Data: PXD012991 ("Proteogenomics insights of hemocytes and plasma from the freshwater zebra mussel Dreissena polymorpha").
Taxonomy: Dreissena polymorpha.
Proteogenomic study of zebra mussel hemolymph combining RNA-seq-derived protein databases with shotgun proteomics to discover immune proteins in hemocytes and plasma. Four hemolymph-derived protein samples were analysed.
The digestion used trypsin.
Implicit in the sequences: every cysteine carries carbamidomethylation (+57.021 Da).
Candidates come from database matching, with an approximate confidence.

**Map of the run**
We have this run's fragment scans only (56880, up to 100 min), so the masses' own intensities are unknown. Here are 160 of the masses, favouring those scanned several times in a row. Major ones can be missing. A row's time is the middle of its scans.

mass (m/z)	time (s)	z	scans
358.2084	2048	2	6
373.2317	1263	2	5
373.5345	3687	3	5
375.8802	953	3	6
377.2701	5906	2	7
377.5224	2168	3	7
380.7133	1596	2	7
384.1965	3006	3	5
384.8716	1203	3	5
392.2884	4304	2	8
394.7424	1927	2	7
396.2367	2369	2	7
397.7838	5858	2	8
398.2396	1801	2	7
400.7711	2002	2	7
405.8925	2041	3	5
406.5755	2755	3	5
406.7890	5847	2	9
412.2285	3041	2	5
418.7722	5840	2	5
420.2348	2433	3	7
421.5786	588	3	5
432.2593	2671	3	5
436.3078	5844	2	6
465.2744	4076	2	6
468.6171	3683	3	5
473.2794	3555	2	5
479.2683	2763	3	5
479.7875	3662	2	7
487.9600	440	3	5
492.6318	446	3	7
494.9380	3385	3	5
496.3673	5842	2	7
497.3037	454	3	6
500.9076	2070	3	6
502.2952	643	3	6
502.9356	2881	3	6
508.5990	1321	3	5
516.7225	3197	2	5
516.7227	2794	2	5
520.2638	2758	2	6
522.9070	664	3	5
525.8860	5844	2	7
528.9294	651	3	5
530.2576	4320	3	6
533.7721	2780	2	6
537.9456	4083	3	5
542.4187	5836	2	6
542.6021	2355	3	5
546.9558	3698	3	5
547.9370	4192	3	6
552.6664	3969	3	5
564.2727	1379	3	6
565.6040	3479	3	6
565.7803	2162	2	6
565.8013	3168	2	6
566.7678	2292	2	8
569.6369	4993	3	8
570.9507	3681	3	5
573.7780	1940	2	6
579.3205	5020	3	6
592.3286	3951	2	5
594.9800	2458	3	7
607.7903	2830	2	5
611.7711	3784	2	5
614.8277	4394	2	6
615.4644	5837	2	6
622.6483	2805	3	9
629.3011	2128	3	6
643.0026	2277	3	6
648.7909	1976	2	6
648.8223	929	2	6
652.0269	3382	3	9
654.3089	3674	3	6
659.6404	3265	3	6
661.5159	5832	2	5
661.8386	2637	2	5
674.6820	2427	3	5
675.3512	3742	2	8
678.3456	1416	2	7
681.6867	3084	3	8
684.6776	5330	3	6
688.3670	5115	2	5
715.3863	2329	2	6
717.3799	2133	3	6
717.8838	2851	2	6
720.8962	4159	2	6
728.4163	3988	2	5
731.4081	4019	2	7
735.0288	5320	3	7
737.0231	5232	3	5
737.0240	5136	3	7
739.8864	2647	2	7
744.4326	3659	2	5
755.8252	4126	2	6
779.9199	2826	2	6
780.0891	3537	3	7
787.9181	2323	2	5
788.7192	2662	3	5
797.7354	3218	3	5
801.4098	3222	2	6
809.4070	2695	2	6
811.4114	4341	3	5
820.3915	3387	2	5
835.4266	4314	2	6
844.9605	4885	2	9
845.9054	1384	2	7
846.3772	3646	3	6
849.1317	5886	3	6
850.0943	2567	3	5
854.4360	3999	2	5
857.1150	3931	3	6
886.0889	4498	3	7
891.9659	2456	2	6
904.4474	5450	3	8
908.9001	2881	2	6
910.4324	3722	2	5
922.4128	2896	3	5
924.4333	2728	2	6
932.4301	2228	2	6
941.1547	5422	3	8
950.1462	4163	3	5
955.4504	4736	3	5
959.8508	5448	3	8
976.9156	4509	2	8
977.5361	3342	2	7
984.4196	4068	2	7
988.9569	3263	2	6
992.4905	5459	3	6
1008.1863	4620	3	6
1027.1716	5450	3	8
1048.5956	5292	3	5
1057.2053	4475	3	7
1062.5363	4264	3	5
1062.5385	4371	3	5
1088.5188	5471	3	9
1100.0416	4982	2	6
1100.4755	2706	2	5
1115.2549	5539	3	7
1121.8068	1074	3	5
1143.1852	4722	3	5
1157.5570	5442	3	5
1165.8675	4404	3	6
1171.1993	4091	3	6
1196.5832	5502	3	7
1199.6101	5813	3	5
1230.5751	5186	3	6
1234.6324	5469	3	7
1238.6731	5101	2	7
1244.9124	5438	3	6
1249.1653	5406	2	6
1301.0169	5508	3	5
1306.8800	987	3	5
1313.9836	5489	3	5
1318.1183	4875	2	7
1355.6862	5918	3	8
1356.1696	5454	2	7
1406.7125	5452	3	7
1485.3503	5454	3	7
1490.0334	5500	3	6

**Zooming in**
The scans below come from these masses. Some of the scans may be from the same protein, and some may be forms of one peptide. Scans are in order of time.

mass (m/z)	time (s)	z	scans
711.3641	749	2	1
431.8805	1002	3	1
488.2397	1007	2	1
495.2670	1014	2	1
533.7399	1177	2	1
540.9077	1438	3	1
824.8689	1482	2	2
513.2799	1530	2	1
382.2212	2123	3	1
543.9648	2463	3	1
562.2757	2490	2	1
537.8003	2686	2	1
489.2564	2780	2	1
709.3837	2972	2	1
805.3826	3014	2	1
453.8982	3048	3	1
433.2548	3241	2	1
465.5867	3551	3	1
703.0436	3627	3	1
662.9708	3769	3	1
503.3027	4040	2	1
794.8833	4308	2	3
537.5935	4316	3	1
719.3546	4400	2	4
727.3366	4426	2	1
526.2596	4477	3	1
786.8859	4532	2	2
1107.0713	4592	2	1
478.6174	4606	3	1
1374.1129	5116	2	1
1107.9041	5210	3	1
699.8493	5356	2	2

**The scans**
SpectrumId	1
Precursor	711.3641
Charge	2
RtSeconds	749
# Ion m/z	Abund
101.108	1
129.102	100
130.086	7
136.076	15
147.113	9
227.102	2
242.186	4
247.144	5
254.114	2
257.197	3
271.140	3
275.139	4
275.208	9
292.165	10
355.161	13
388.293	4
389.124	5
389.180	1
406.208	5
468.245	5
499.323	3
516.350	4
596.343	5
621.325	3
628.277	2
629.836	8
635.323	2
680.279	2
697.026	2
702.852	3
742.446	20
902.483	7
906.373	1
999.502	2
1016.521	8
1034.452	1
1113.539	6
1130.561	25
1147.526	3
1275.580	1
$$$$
Peaks accounted for: 129.102 y1-H2O; 1130.561 y9; 742.446 y6; 136.076 imm Y; 355.161 internal-PEQ; 292.165 b2; 147.113 y1; 275.208 y2; 1016.521 y8; 629.836 y10++; 902.483 y7; 130.086 y1-NH3; 1113.539 y9-NH3; 596.343 internal-PEQLK; 406.208 b3; 389.124 internal-NNC; 468.245 internal-PEQL; 516.350 y4; 242.186 internal-LK; 388.293 y3; 275.139 b2-NH3; 257.197 y2-H2O; 702.852 parent-NH3++; 621.325 y10-NH3++; 1147.526 b9; 499.323 y4-NH3; 227.102 internal-PE; 999.502 y8-NH3; 680.279 b5; 906.373 b7; 101.108 imm K; 389.180 b3-NH3
Top hit: YKNNCPEQLKK (prob. 99%)

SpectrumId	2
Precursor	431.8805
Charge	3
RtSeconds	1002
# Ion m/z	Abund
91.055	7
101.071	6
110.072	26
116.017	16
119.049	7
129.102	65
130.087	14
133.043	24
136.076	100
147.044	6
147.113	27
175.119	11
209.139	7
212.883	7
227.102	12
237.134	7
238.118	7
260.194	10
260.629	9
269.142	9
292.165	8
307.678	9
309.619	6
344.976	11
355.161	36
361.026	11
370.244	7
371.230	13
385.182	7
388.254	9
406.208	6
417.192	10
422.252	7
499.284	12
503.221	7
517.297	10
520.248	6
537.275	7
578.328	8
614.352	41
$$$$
Relative to scan 1, the neutral mass is about 128.09 Da lighter. The peaks in common include scan 1's b2, b3 and y1. Moved by the same mass: that scan's y3 to 260.194 (y2 here), y4 to 388.254 (y3 here), y6 to 614.352 (y5 here).
Peaks accounted for: 136.076 imm Y; 129.102 y1-H2O; 614.352 y5; 355.161 internal-PEQ; 147.113 y1; 133.043 imm C(cam); 130.087 y1-NH3; 371.230 y3-NH3; 227.102 internal-PE; 499.284 y4-H2O; 260.194 y2; 517.297 y4; 307.678 y5++; 388.254 y3; 260.629 b4++; 292.165 b2; 370.244 y3-H2O; 503.221 b4-NH3; 520.248 b4; 406.208 b3; 101.071 imm Q
Top hit: YKNNCPEQLK (prob. 99%)

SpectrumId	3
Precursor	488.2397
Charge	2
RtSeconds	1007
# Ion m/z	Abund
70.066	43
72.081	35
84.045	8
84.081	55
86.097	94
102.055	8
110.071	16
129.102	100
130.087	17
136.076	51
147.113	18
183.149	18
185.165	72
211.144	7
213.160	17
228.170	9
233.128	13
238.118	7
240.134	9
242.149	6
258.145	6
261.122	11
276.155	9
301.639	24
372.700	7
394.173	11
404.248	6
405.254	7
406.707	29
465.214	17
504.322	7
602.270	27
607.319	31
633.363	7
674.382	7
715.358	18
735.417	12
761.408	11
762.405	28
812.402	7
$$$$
Peaks accounted for: 129.102 y1-H2O; 86.097 imm L/I; 84.081 imm K-NH3; 136.076 imm Y; 70.066 imm P; 406.707 y7++; 602.270 y5; 301.639 y5++; 147.113 y1; 183.149 internal-PL-CO; 715.358 y6; 130.087 y1-NH3; 465.214 y4; 110.071 imm H; 233.128 a2; 394.173 y3; 261.122 b2; 812.402 y7; 211.144 internal-PL
Top hit: YPLHASCK (prob. 99%)

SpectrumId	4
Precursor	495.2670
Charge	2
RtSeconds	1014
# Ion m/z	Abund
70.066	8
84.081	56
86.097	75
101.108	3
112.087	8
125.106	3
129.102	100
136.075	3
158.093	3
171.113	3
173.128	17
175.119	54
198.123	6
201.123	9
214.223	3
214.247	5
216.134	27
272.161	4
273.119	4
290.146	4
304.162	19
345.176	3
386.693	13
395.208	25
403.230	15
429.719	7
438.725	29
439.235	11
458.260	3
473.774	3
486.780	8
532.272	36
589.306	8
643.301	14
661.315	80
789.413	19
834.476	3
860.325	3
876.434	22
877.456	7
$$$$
Peaks accounted for: 661.315 y5; 86.097 imm L/I; 84.081 imm K-NH3; 175.119 y1; 532.272 y4; 438.725 y7++; 216.134 internal-SK; 395.208 y6++; 876.434 y7; 789.413 y6; 173.128 a2; 403.230 y3; 643.301 y5-H2O; 386.693 y6-NH3++; 201.123 b2; 112.087 imm R-NH3; 429.719 y7-H2O++; 198.123 internal-SK-H2O; 290.146 y2; 273.119 y2-NH3; 458.260 b4; 158.093 y1-NH3; 345.176 internal-SKE; 101.108 imm K
Top hit: LSKEEIDR (prob. 99%)

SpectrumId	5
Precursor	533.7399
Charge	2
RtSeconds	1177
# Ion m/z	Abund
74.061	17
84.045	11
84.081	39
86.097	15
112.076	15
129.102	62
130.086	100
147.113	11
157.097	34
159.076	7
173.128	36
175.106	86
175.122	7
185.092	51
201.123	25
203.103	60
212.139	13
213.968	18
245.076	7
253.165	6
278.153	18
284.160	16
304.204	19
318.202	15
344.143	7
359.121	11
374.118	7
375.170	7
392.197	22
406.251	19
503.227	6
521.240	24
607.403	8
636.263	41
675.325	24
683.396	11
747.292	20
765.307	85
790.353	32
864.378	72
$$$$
Peaks accounted for: 130.086 y1-NH3; 175.106 a2; 765.307 y6; 864.378 y7; 129.102 y1-H2O; 203.103 b2; 185.092 b2-H2O; 636.263 y5; 84.081 imm K-NH3; 173.128 internal-TV-CO; 201.123 internal-TV; 521.240 y4; 392.197 y3; 747.292 y6-H2O; 278.153 y2; 74.061 a1; 284.160 b3-H2O; 359.121 internal-DEN; 147.113 y1; 84.045 imm E-H2O; 245.076 internal-ED; 375.170 y3-NH3; 344.143 internal-VED; 374.118 internal-EDE; 503.227 y4-H2O
Top hit: TTVEDENMK (prob. 99%)

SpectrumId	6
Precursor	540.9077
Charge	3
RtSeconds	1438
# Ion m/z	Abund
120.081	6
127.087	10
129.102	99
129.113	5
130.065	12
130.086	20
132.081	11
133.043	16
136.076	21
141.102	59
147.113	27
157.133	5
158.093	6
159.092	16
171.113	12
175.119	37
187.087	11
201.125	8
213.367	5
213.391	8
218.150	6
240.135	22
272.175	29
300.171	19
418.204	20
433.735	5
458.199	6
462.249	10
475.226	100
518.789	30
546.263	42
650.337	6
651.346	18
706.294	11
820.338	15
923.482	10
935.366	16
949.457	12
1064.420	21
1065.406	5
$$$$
Peaks accounted for: 475.226 y5; 546.263 y6; 175.119 y1; 272.175 a2; 418.204 y4; 300.171 b2; 159.092 imm W; 935.366 y9; 133.043 imm C(cam); 820.338 y8; 706.294 y7; 158.093 y1-NH3; 458.199 y5-NH3; 129.113 imm R
Top hit: LWEKEDNCAGGGER (prob. 99%)

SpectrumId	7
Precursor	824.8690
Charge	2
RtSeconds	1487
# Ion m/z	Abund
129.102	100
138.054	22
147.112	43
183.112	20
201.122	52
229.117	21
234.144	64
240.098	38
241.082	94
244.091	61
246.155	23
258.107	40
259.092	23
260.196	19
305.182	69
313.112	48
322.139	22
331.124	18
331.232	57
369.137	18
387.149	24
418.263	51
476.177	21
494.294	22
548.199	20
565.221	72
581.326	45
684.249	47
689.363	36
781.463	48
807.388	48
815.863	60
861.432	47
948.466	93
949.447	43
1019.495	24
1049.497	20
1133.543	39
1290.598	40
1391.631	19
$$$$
Peaks accounted for: 129.102 y1-H2O; 241.082 b2-NH3; 948.466 y9; 305.182 y3; 234.144 y2; 244.091 internal-EN; 815.863 parent-H2O++; 418.263 y4; 861.432 y8; 684.249 b6-NH3; 147.112 y1; 258.107 b2; 1133.543 y11; 240.098 b2-H2O; 1019.495 y10; 387.149 b3; 259.092 internal-EE; 1391.631 y13; 369.137 b3-H2O
Top hit: QEEENASGEQELASK (prob. 99%)

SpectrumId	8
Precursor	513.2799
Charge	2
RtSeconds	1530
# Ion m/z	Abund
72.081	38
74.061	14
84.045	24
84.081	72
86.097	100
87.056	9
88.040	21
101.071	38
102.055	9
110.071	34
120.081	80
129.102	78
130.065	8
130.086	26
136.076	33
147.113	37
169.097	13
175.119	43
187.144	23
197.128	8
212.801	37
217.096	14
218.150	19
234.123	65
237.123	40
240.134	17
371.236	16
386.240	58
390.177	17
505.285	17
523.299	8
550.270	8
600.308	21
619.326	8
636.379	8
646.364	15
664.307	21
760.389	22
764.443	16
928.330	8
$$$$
Peaks accounted for: 86.097 imm L/I; 120.081 imm F; 129.102 y1-H2O; 84.081 imm K-NH3; 234.123 a2; 386.240 y4; 101.071 imm Q; 147.113 y1; 110.071 imm H; 130.086 y1-NH3; 84.045 imm Q-NH3; 218.150 y2; 390.177 b3; 240.134 internal-PAA; 764.443 y7; 169.097 internal-PA; 87.056 a1; 636.379 y6; 523.299 y5
Top hit: NFQIHPAAK (prob. 99%)

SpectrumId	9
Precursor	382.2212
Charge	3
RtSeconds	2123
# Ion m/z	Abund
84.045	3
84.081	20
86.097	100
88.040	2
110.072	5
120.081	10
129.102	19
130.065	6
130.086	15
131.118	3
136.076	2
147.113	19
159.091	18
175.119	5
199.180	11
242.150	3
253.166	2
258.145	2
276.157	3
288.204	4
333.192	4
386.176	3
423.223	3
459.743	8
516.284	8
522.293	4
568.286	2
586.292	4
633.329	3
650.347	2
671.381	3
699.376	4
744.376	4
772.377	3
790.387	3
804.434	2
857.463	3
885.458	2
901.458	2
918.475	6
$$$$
Peaks accounted for: 86.097 imm L/I; 84.081 imm K-NH3; 129.102 y1-H2O; 147.113 y1; 159.091 imm W; 130.086 y1-NH3; 199.180 a2; 459.743 y7++; 516.284 y8++; 918.475 y7; 333.192 y2; 386.176 internal-NDR; 901.458 y7-NH3; 804.434 y6; 88.040 imm D
Top hit: IINDRVTWK (prob. 99%)

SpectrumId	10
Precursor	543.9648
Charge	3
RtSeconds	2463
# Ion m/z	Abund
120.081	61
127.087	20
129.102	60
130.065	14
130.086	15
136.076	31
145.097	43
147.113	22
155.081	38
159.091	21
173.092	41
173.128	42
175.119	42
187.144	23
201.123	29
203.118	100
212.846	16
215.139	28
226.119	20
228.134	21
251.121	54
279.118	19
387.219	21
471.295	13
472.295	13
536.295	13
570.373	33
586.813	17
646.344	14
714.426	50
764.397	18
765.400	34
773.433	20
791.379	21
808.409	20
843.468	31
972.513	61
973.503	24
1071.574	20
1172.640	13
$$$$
Peaks accounted for: 972.513 y9; 714.426 y7; 145.097 a2; 175.119 y1; 173.092 b2; 155.081 b2-H2O; 570.373 y5; 843.468 y8; 1071.574 y10; 226.119 b3-H2O; 586.813 y11++; 1172.640 y11; 536.295 y10++
Top hit: ATATLTVEEGSPLKGR (prob. 99%)

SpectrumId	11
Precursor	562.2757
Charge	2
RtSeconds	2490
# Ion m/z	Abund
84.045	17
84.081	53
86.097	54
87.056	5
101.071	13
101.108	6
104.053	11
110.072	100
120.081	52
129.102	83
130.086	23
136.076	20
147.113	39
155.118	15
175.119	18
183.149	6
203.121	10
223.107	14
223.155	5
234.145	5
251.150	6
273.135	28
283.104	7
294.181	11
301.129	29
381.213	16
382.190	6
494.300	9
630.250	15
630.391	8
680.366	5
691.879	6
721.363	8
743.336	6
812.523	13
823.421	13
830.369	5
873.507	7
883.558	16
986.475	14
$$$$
Peaks accounted for: 110.072 imm H; 129.102 y1-H2O; 86.097 imm L/I; 84.081 imm K-NH3; 120.081 imm F; 147.113 y1; 301.129 b2; 273.135 a2; 130.086 y1-NH3; 136.076 imm Y; 381.213 y3; 630.250 b5; 986.475 y8; 823.421 y7; 294.181 y2; 494.300 y4; 101.108 imm K; 382.190 b3-H2O; 743.336 b6; 830.369 b7
Top hit: HYVDDISFK (prob. 99%)

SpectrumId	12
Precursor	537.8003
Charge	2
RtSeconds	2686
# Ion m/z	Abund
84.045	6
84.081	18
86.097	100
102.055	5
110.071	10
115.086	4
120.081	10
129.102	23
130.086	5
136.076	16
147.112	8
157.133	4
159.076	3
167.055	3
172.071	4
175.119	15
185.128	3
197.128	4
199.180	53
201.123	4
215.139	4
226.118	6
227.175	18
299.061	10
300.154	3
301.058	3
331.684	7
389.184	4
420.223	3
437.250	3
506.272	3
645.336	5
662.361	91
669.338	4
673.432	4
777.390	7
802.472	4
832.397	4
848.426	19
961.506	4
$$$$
Peaks accounted for: 86.097 imm L/I; 662.361 y5; 199.180 a2; 848.426 y7; 227.175 b2; 136.076 imm Y; 175.119 y1; 331.684 y5++; 777.390 y6; 84.045 imm Q-NH3; 226.118 internal-PQ; 645.336 y5-NH3; 157.133 internal-LA-CO; 389.184 internal-PQY; 961.506 y8; 437.250 y3; 300.154 internal-LAD; 420.223 y3-NH3; 185.128 internal-LA
Top hit: LLADPQYVR (prob. 99%)

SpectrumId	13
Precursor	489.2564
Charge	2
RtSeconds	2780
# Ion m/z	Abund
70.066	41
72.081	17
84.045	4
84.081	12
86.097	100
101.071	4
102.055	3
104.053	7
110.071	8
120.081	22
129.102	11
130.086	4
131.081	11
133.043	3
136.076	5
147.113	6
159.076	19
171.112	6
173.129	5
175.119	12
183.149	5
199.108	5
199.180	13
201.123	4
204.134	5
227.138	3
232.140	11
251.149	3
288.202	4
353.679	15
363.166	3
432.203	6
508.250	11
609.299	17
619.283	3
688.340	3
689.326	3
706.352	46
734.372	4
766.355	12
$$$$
Peaks accounted for: 86.097 imm L/I; 706.352 y6; 70.066 imm P; 120.081 imm F; 159.076 b2; 609.299 y5; 353.679 y6++; 175.119 y1; 508.250 y4; 131.081 a2; 232.140 y2; 171.112 internal-PT-CO; 199.108 internal-PT; 84.045 imm E-H2O; 689.326 y6-NH3; 102.055 imm E; 688.340 y6-H2O
Top hit: SALPTFEGR (prob. 99%)

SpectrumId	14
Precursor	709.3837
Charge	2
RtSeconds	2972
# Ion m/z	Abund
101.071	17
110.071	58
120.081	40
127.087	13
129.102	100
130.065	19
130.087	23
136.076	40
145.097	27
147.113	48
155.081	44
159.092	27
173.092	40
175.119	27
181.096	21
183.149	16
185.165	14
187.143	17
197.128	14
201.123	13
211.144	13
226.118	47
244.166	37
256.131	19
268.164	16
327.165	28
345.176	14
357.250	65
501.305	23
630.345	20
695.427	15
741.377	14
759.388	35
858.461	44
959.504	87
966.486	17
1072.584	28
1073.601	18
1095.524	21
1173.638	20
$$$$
Peaks accounted for: 129.102 y1-H2O; 959.504 y9; 357.250 y3; 147.113 y1; 226.118 b3-H2O; 858.461 y8; 155.081 b2-H2O; 173.092 b2; 759.388 y7; 1072.584 y10; 327.165 b4-H2O; 145.097 a2; 130.087 y1-NH3; 501.305 y5; 630.345 y6; 1173.638 y11; 183.149 internal-PL-CO; 345.176 b4; 741.377 y7-H2O; 201.123 internal-TV; 211.144 internal-PL
Top hit: ATATLTVEEGSPLK selected as M+1 (prob. 99%)

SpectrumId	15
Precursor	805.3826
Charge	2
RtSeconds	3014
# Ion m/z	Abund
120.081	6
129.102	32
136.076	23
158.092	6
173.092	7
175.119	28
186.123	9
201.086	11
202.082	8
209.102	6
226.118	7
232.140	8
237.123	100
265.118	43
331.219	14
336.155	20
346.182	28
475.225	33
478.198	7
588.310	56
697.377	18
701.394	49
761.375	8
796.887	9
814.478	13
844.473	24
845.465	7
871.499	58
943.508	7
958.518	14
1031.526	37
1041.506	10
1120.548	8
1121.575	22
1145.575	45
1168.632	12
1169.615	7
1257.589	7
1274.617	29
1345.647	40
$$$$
Peaks accounted for: 237.123 a2; 871.499 y8; 588.310 y5; 701.394 y6; 1145.575 y10; 265.118 b2; 1345.647 y12; 1031.526 y9; 475.225 y4; 1274.617 y11; 175.119 y1; 346.182 y3; 136.076 imm Y; 336.155 b3; 814.478 y7; 201.086 internal-AE; 232.140 y2; 173.092 internal-AE-CO; 1257.589 y11-NH3; 158.092 y1-NH3
Top hit: TYAENCGLIIENGR (prob. 99%)

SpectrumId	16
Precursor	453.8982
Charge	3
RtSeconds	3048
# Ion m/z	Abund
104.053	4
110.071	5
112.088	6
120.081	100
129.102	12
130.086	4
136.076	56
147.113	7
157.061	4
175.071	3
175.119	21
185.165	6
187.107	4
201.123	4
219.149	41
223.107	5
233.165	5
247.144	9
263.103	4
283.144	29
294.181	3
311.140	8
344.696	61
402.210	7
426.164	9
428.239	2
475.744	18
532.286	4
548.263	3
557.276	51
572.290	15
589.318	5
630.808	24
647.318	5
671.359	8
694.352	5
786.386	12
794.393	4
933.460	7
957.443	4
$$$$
Peaks accounted for: 120.081 imm F; 344.696 y6++; 136.076 imm Y; 557.276 b4; 219.149 a2; 283.144 internal-FY-CO; 630.808 y10++; 175.119 y1; 475.744 y8++; 572.290 y5-NH3; 786.386 y7-NH3; 247.144 b2; 426.164 internal-YFD; 671.359 y6-NH3; 311.140 internal-FY; 402.210 y7++; 933.460 y8-NH3; 112.088 imm R-NH3; 589.318 y5; 263.103 internal-FD; 428.239 y3-NH3
Top hit: VFYFDVGSNRR (prob. 99%)

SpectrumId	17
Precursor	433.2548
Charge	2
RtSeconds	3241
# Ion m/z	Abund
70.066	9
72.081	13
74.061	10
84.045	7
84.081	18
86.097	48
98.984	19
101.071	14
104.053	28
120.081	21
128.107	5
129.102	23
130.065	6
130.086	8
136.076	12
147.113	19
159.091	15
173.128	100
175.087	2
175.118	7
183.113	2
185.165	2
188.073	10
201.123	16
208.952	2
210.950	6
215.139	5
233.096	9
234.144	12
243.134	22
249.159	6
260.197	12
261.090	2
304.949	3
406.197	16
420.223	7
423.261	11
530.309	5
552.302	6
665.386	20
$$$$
Peaks accounted for: 173.128 a2; 86.097 imm L/I; 129.102 y1-H2O; 243.134 internal-LE; 665.386 y5; 147.113 y1; 84.081 imm K-NH3; 406.197 internal-LEY; 201.123 b2; 72.081 imm V; 260.197 y2; 136.076 imm Y; 423.261 y3; 74.061 a1; 130.086 y1-NH3; 84.045 imm E-H2O; 552.302 y4; 215.139 internal-LE-CO; 183.113 b2-H2O
Top hit: TVLEYLK (prob. 50%); else TVIEYIK (prob. 50%)
The sequence fits with Ile and with Leu.

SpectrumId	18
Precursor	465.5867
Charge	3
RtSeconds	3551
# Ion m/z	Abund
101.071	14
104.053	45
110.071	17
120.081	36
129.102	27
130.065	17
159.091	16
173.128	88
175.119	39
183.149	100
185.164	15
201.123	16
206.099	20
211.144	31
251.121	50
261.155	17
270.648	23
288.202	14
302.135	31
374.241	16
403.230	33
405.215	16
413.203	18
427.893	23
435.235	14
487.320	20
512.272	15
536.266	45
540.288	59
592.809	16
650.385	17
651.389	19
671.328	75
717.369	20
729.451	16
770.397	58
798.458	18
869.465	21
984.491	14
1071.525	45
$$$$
Peaks accounted for: 183.149 a2; 173.128 internal-LS-CO; 671.328 y5; 540.288 y4; 770.397 y6; 536.266 y9++; 104.053 imm M; 1071.525 y9; 175.119 y1; 403.230 y3; 211.144 b2; 302.135 internal-SDV; 270.648 y4++; 427.893 y11+++; 869.465 y7; 413.203 internal-PLSD; 110.071 imm H; 201.123 internal-LS; 592.809 y10++; 512.272 internal-PLSDV; 984.491 y8; 435.235 y7++
Top hit: IPLSDVVMHVER (prob. 99%)

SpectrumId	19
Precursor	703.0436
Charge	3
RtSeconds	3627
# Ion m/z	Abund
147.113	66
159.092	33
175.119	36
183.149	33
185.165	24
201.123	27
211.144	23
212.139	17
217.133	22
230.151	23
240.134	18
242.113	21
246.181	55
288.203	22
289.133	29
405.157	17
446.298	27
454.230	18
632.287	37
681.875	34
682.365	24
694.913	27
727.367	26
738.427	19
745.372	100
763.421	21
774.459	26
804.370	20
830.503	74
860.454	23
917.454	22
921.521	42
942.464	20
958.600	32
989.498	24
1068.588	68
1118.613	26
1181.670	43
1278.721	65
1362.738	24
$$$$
Peaks accounted for: 745.372 b7; 830.503 y8; 147.113 y1; 246.181 y2; 632.287 b6; 681.875 y12++; 183.149 internal-LP-CO; 958.600 y9; 289.133 internal-CK; 201.123 internal-LS; 446.298 y4; 1118.613 y10; 727.367 b7-H2O; 1362.738 y12; 989.498 b9; 860.454 y15++; 211.144 internal-LP; 230.151 internal-TK; 242.113 b3-H2O; 738.427 y13++; 405.157 internal-PFC; 212.139 internal-TK-H2O
Top hit: GTTKEDLPFCKGDVLSIVK (prob. 99%)
Looks chimeric with: KPLFFSQGTLLR, 2+, precursor 703.91. Ions: 175.119 y1; 288.203 y2; 921.521 y8; 1068.588 y9; 1181.670 y10; 1278.721 y11

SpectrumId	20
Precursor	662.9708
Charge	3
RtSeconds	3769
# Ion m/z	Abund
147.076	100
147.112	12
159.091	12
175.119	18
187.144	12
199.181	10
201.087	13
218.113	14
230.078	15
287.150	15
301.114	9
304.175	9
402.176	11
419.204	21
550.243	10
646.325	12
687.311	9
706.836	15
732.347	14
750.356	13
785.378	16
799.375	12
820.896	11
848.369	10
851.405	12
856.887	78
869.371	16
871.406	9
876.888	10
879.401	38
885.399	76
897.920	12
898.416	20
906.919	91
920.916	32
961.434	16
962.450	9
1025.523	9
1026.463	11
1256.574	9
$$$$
Peaks accounted for: 147.076 y1; 856.887 b14++; 885.399 b15++; 879.401 b7; 920.916 b16++; 419.204 b3; 961.434 y9; 706.836 b11++; 287.150 b2-NH3; 732.347 b6-H2O; 218.113 y2; 750.356 b6; 201.087 y2-NH3; 851.405 a7; 799.375 b13++; 402.176 b3-NH3; 1026.463 b8; 848.369 b14-NH3++; 550.243 b4; 876.888 b15-NH3++; 304.175 b2; 301.114 internal-GQD
Top hit: FRDMLSEFTERGQDGAQ (prob. 99%)

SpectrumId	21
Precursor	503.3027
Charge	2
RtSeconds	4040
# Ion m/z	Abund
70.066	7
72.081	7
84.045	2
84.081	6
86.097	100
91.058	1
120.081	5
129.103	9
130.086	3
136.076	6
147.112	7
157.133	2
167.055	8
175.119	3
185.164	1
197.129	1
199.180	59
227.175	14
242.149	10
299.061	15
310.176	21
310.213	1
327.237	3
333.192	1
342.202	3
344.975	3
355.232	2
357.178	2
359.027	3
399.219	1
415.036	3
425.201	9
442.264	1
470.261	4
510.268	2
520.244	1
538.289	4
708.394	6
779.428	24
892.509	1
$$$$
Peaks accounted for: 86.097 imm L/I; 199.180 a2; 779.428 y7; 310.176 y2; 227.175 b2; 242.149 internal-IAG; 129.103 y1-H2O; 425.201 y3; 147.112 y1; 84.081 imm K-NH3; 708.394 y6; 136.076 imm Y; 538.289 y4; 342.202 internal-LLD; 130.086 y1-NH3; 327.237 a4; 355.232 b4; 892.509 y8
Top hit: LIAGLLDYK (prob. 99%)

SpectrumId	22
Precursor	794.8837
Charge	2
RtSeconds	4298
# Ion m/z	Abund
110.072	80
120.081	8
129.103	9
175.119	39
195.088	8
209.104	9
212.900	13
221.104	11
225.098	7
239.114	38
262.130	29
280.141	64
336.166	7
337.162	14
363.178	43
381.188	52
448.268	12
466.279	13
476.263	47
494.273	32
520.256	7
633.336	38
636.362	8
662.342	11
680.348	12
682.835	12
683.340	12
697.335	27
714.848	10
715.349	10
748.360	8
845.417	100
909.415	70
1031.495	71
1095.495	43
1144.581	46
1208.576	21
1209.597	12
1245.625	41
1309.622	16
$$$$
Peaks accounted for: 845.417 y7-CH4SO; 110.072 imm H; 1031.495 y8-CH4SO; 909.415 y7; 280.141 b3; 381.188 b4; 476.263 b5-H2O; 1144.581 y9-CH4SO; 363.178 b4-H2O; 1095.495 y8; 1245.625 y10-CH4SO; 175.119 y1; 633.336 y5-CH4SO; 239.114 internal-HT; 494.273 b5; 262.130 b3-H2O; 697.335 y5; 1208.576 y9; 1309.622 y10; 466.279 a5; 680.348 b6; 221.104 internal-HT-H2O; 662.342 b6-H2O; 715.349 y11-H2O++ isotope; 714.848 y11-H2O++; 209.104 internal-AH; 748.360 y6-CH4SO; 120.081 imm F; 520.256 y4-CH4SO
Top hit: AAHTLWPDLFM[+15.9949]DR (prob. 99%)

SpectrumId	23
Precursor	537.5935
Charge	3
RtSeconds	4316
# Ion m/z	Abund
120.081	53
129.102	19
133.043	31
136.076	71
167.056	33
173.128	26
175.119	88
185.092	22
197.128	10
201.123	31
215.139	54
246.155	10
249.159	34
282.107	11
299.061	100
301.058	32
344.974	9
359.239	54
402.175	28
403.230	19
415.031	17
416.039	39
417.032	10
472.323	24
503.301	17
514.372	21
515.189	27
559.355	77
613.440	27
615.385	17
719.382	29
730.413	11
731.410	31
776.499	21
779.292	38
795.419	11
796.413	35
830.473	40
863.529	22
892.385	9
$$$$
Peaks accounted for: 175.119 y1; 559.355 y5; 136.076 imm Y; 359.239 y3; 120.081 imm F; 779.292 b6; 133.043 imm C(cam); 719.382 y6; 402.175 b3; 515.189 internal-HFDD; 472.323 y4; 246.155 y2; 892.385 b7
Top hit: TYHFDDLCSILAR (prob. 99%)

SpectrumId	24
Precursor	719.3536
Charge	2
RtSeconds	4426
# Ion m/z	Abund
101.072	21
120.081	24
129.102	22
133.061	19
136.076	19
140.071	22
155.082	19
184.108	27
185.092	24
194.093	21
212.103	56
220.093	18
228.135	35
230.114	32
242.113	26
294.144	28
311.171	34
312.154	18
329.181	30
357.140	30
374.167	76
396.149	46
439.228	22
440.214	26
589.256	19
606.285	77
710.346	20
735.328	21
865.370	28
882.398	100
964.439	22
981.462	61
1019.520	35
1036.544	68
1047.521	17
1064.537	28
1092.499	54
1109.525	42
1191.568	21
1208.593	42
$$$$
Peaks accounted for: 882.398 y8; 374.167 y4; 1036.544 a9; 981.462 y9; 212.103 b2-H2O; 1092.499 y10-NH3; 1109.525 y10; 1208.593 y11; 228.135 internal-VQ; 311.171 b3-H2O; 230.114 b2; 357.140 y4-NH3; 329.181 b3; 865.370 y8-NH3; 1064.537 b9; 440.214 b4-NH3; 242.113 internal-PGS; 120.081 imm F; 964.439 y9-NH3; 439.228 b4-H2O; 735.328 y7; 1191.568 y11-NH3; 101.072 a1; 710.346 parent-H2O++; 155.082 internal-PG; 133.061 y1; 220.093 y2; 312.154 b3-NH3; 1047.521 b9-NH3
Top hit: QTVQVFEPLPGSN, carrying a sodium ion in place of a proton (+21.982 Da) at an undetermined site (prob. 90%)

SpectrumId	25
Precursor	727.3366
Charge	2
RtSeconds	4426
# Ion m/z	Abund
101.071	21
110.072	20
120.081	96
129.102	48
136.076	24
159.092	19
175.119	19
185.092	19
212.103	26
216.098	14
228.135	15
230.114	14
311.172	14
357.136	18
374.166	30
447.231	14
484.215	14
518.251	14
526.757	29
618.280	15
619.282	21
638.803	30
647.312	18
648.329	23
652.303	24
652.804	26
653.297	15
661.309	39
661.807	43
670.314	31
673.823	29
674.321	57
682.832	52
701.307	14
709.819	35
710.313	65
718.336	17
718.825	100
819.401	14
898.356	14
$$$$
Peaks accounted for: 718.825 parent-NH3++; 120.081 imm F; 374.166 y4; 212.103 b2-H2O; 101.071 a1; 357.136 y4-NH3; 718.336 parent-H2O++; 898.356 y8; 311.172 b3-H2O; 230.114 b2
Top hit: QTVQVFEPLPGSN + a calcium ion in place of two protons (+37.947 Da) (site open) (prob. 40%)

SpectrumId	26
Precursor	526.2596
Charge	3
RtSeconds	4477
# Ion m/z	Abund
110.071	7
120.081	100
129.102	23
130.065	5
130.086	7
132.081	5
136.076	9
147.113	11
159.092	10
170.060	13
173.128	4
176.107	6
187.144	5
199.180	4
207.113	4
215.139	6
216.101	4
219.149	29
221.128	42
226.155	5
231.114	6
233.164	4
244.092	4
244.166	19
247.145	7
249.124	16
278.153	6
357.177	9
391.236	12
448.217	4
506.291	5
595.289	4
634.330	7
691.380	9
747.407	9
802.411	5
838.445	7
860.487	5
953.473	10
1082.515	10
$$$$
Peaks accounted for: 120.081 imm F; 221.128 internal-FT-CO; 219.149 a2; 129.102 y1-H2O; 244.166 y2; 249.124 internal-FT; 391.236 y3; 147.113 y1; 1082.515 y9; 953.473 y8; 691.380 y6; 838.445 y7; 130.086 y1-NH3; 247.145 b2; 231.114 internal-FT-H2O; 226.155 y2-H2O; 448.217 internal-DFGK
Top hit: VFTFEDFGKDFPK (prob. 99%)

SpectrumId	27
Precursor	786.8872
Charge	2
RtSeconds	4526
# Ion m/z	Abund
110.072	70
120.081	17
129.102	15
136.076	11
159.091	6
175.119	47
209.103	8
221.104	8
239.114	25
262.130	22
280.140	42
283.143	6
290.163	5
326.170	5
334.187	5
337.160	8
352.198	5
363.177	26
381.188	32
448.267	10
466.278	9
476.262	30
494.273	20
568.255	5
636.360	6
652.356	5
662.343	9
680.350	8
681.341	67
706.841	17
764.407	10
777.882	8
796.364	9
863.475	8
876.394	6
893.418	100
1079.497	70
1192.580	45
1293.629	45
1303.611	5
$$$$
Compared with scan 22, the neutral mass is about 15.99 Da lighter. Shared peaks include scan 22's b3, b4, b5, b6 and y1. Moved by the same mass: scan 22's y5 to 681.341, y7 to 893.418, y8 to 1079.497, y9 to 1192.580, y10 to 1293.629.
Peaks accounted for: 893.418 y7; 1079.497 y8; 110.072 imm H; 681.341 y5; 175.119 y1; 1192.580 y9; 1293.629 y10; 280.140 b3; 381.188 b4; 476.262 b5-H2O; 363.177 b4-H2O; 239.114 internal-HT; 262.130 b3-H2O; 494.273 b5; 706.841 y11-H2O++; 120.081 imm F; 796.364 y6; 662.343 b6-H2O; 466.278 a5; 221.104 internal-HT-H2O; 777.882 parent-H2O++; 209.103 internal-AH; 680.350 b6; 159.091 imm W; 876.394 y7-NH3; 352.198 internal-HTL; 326.170 internal-PDL; 652.356 a6; 334.187 internal-HTL-H2O; 568.255 y4
Top hit: AAHTLWPDLFMDR (prob. 99%)

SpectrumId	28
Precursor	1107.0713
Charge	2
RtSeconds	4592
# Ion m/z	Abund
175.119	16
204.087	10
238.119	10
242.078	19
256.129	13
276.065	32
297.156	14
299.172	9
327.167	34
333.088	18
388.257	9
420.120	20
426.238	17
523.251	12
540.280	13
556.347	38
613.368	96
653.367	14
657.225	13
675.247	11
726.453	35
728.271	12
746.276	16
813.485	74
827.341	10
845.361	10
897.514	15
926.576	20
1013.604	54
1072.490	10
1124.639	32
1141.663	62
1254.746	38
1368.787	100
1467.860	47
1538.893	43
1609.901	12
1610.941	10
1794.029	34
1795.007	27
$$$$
Peaks accounted for: 1368.787 y13; 613.368 y6; 813.485 y8; 1141.663 y11; 1013.604 y10; 1467.860 y14; 1538.893 y15; 556.347 y5; 1254.746 y12; 726.453 y7; 1794.029 y18; 327.167 internal-PSAA; 276.065 b2; 1124.639 y11-NH3; 420.120 b4; 926.576 y9; 333.088 b3; 426.238 internal-PSAAV; 746.276 b8; 897.514 y18++; 297.156 internal-PAQ; 256.129 internal-PSA; 540.280 internal-PSAAVN; 657.225 b7-H2O; 728.271 b8-H2O; 675.247 b7; 827.341 b9-H2O; 238.119 internal-PSA-H2O; 388.257 y3
Top hit: DCGSPSAAVNIQSLSLGPAQLK (prob. 90%)

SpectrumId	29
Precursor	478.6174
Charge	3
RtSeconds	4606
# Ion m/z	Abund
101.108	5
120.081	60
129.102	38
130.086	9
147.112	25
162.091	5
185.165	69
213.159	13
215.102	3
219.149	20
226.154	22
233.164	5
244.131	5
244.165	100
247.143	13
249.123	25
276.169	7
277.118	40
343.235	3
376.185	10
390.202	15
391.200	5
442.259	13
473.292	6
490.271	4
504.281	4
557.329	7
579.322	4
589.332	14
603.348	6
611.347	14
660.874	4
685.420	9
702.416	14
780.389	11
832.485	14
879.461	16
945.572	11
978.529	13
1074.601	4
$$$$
Peaks accounted for: 244.165 y2; 185.165 a2; 120.081 imm F; 277.118 internal-FE; 129.102 y1-H2O; 249.123 internal-FE-CO; 147.112 y1; 226.154 y2-H2O; 219.149 internal-VF-CO; 390.202 internal-FEL; 832.485 y7; 611.347 y10++; 247.143 internal-VF; 213.159 b2; 945.572 y8; 376.185 internal-VFE; 685.420 y6; 130.086 y1-NH3; 276.169 internal-FK; 557.329 y5; 473.292 y8++; 101.108 imm K; 660.874 y11++; 1074.601 y9; 504.281 internal-LFKD; 343.235 y3; 215.102 internal-DV
Top hit: IVFELFKDVVPK (prob. 99%)

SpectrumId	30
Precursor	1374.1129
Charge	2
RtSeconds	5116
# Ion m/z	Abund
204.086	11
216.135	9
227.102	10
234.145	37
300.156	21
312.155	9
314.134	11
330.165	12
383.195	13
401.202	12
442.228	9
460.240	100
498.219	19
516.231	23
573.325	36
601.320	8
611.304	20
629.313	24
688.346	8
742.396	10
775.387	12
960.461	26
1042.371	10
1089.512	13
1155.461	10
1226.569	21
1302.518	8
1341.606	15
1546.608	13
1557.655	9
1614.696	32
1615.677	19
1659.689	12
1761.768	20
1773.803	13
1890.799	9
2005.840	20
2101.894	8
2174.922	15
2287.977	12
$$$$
Peaks accounted for: 460.240 y4; 234.145 y2; 573.325 y5; 1614.696 y15; 960.461 y9; 629.313 b6; 516.231 b5; 1226.569 y11; 300.156 b3; 611.304 b6-H2O; 1761.768 y16; 2005.840 y18; 498.219 b5-H2O; 1341.606 y12; 2174.922 b20; 383.195 b4-H2O; 1089.512 y10; 330.165 internal-LTD; 401.202 b4; 2287.977 b21; 775.387 y7; 314.134 internal-PES; 227.102 internal-PE; 742.396 b7; 442.228 y4-H2O; 216.135 y2-H2O; 1890.799 y17; 312.155 internal-LTD-H2O; 1557.655 y14; 2101.894 y19-NH3; 601.320 a6; 688.346 y6
Top hit: DALTDLLDEFGTDDHEGQSDLPESK (prob. 99%)

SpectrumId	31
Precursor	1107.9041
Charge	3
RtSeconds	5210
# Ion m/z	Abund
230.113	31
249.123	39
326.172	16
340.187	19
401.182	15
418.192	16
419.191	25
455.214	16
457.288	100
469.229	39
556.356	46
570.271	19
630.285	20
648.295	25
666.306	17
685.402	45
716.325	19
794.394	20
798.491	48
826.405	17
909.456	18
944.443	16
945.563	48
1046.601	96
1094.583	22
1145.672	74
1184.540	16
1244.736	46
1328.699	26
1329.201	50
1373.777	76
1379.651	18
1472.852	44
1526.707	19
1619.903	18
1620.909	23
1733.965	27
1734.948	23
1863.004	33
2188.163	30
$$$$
Peaks accounted for: 457.288 y4; 1046.601 y9; 1373.777 y12; 1145.672 y10; 1329.201 y23++ isotope; 945.563 y8; 798.491 y7; 1244.736 y11; 556.356 y5; 685.402 y6; 1472.852 y13; 469.229 internal-PIEE; 249.123 b2; 1863.004 y16; 230.113 internal-TQ; 2188.163 y19; 1733.965 y15; 1328.699 y23++; 648.295 b6-H2O; 419.191 b4-H2O; 1620.909 y14 isotope; 1094.583 y19++; 340.187 internal-PIE; 716.325 internal-PEVENF; 1619.903 y14; 666.306 b6; 455.214 internal-EPEV; 418.192 internal-STQT; 326.172 internal-PEV
Top hit: TFSTQTPIEEPEVENFVEVVTFIEVPGKR (prob. 99%)

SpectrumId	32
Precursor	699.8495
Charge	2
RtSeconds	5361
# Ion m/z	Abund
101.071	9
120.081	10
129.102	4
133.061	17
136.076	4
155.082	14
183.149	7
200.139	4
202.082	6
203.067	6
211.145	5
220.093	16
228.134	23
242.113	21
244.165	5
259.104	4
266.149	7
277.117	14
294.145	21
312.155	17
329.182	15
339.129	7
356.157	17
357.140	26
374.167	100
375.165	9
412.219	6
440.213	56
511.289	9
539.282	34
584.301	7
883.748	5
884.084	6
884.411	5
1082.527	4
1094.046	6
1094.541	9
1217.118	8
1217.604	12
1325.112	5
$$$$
Against scan 24, this peptide measures about 39.01 Da lighter. Shared peaks include that scan's y1, y2 and y4.
Peaks accounted for: 374.167 y4; 440.213 b4; 539.282 b5; 357.140 y4-NH3; 228.134 internal-VQ; 242.113 internal-PGS; 294.145 b3-H2O; 133.061 y1; 356.157 y4-H2O; 312.155 b3; 220.093 y2; 329.182 internal-TVQ; 277.117 y3; 155.082 internal-PG; 120.081 imm F; 101.071 imm Q; 511.289 a5; 584.301 y6; 183.149 internal-PL-CO; 203.067 y2-NH3; 202.082 y2-H2O; 412.219 a4; 211.145 internal-PL; 200.139 internal-VQ-CO; 259.104 y3-H2O
Top hit: [-17.0265]-QTVQVFEPLPGSN (prob. 99%)

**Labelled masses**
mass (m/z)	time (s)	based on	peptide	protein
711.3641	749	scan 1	YKNNCPEQLKK	MD-2-related lipid-recognition domain-containing protein (A0A9D4DSZ5)
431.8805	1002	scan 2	YKNNCPEQLK	MD-2-related lipid-recognition domain-containing protein (A0A9D4DSZ5)
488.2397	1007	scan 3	YPLHASCK	Uncharacterized protein (A0A9D4S6R4)
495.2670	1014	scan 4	LSKEEIDR	Heat shock protein 70 (A0A9D4BG43)
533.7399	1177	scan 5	TTVEDENMK	Heat shock protein 70 (A0A9D4BG43)
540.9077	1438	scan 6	LWEKEDNCAGGGER	Uncharacterized protein (A0A9D4S6R4)
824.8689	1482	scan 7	QEEENASGEQELASK	Pur-alpha (A0A9D4MUA2)
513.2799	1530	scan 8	NFQIHPAAK	Branched-chain-amino-acid aminotransferase (A0A9D4HBI6)
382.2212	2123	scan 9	IINDRVTWK	Cystatin (A0A9D4CTD3)
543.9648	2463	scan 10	ATATLTVEEGSPLKGR	C2H2-type domain-containing protein (A0A9D4KQ92)
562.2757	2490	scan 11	HYVDDISFK	Uncharacterized protein (A0A9D4S6R4)
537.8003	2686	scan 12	LLADPQYVR	Branched-chain-amino-acid aminotransferase (A0A9D4HBI6)
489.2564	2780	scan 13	SALPTFEGR	Branched-chain-amino-acid aminotransferase (A0A9D4HBI6)
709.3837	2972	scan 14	ATATLTVEEGSPLK selected as M+1	C2H2-type domain-containing protein (A0A9D4KQ92)
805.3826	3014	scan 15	TYAENCGLIIENGR	Uncharacterized protein (A0A9D4ME16)
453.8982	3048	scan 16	VFYFDVGSNRR	Pur-alpha (A0A9D4MUA2)
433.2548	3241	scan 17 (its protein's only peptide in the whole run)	TVLEYLK (I or L uncertain)	Potassium channel tetramerisation-type BTB domain-containing protein (A0A9D4FWR4) (rests on one peptide)
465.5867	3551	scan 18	IPLSDVVMHVER	Tyrosine-protein kinase (A0A9D4QTG2)
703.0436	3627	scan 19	GTTKEDLPFCKGDVLSIVK	Tyrosine-protein kinase (A0A9D4QTG2)
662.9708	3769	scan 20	FRDMLSEFTERGQDGAQ	Pur-alpha (A0A9D4MUA2)
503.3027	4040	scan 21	LIAGLLDYK	Choline/carnitine acyltransferase domain-containing protein (A0A9D4J2X4)
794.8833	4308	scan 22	AAHTLWPDLFM[+15.9949]DR	Cystatin (A0A9D4CTD3)
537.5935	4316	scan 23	TYHFDDLCSILAR	MD-2-related lipid-recognition domain-containing protein (A0A9D4DSZ5)
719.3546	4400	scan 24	QTVQVFEPLPGSN + a sodium ion in place of a proton (+21.982 Da) (site open)	Cystatin (A0A9D4CTD3)
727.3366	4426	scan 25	QTVQVFEPLPGSN, carrying a calcium ion in place of two protons (+37.947 Da) at an undetermined site (only a guess)	Cystatin (A0A9D4CTD3), if the peptide is right
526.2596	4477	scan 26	VFTFEDFGKDFPK	Choline/carnitine acyltransferase domain-containing protein (A0A9D4J2X4)
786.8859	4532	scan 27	AAHTLWPDLFMDR	Cystatin (A0A9D4CTD3)
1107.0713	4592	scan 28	DCGSPSAAVNIQSLSLGPAQLK	MD-2-related lipid-recognition domain-containing protein (A0A9D4DSZ5)
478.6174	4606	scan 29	IVFELFKDVVPK	Peptidyl-prolyl cis-trans isomerase (A0A9D4LJU8)
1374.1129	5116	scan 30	DALTDLLDEFGTDDHEGQSDLPESK	Pur-alpha (A0A9D4MUA2)
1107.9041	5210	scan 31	TFSTQTPIEEPEVENFVEVVTFIEVPGKR	C2H2-type domain-containing protein (A0A9D4KQ92)
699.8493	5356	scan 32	[-17.0265]-QTVQVFEPLPGSN	Cystatin (A0A9D4CTD3)

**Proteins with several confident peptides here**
- Scans 1, 2, 23 and 28: 4 peptides of MD-2-related lipid-recognition domain-containing protein (DPMN_188865, A0A9D4DSZ5). These scans cover residues 66-87 and 127-150 of its 206 residues.
- Scans 3, 6 and 11: 3 peptides of Uncharacterized protein (DPMN_018846, A0A9D4S6R4). These scans cover residues 21-28, 51-64 and 87-95 of its 162 residues.
- Scans 4 and 5: 2 peptides of Heat shock protein 70 (DPMN_194807, A0A9D4BG43). These scans cover residues 465-473 and 1037-1044 of its 1135 residues.
- Scans 7, 16, 20 and 30: 4 peptides of Pur-alpha (DPMN_006504, A0A9D4MUA2). These scans cover residues 22-36, 162-186, 194-204 and 231-247 of its 247 residues.
- Scans 8, 12 and 13: 3 peptides of Branched-chain-amino-acid aminotransferase (DPMN_103642, A0A9D4HBI6). These scans cover residues 86-94, 135-143 and 214-222 of its 395 residues.
- Scans 9, 22, 24, 27 and 32: 3 peptides of Cystatin (DPMN_056876, A0A9D4CTD3). These scans cover residues 5-17 and 40-61 of its 61 residues. Scan 25 may belong here too.
- Scans 10, 14 and 31: 3 peptides of C2H2-type domain-containing protein (DPMN_117238, A0A9D4KQ92). These scans cover residues 254-269 and 378-406 of its 837 residues.
- Scans 18 and 19: 2 peptides of Tyrosine-protein kinase (DPMN_115108, A0A9D4QTG2). These scans cover residues 21-39 and 390-401 of its 448 residues.
- Scans 21 and 26: 2 peptides of Choline/carnitine acyltransferase domain-containing protein (DPMN_151398, A0A9D4J2X4). These scans cover residues 142-150 and 408-420 of its 624 residues.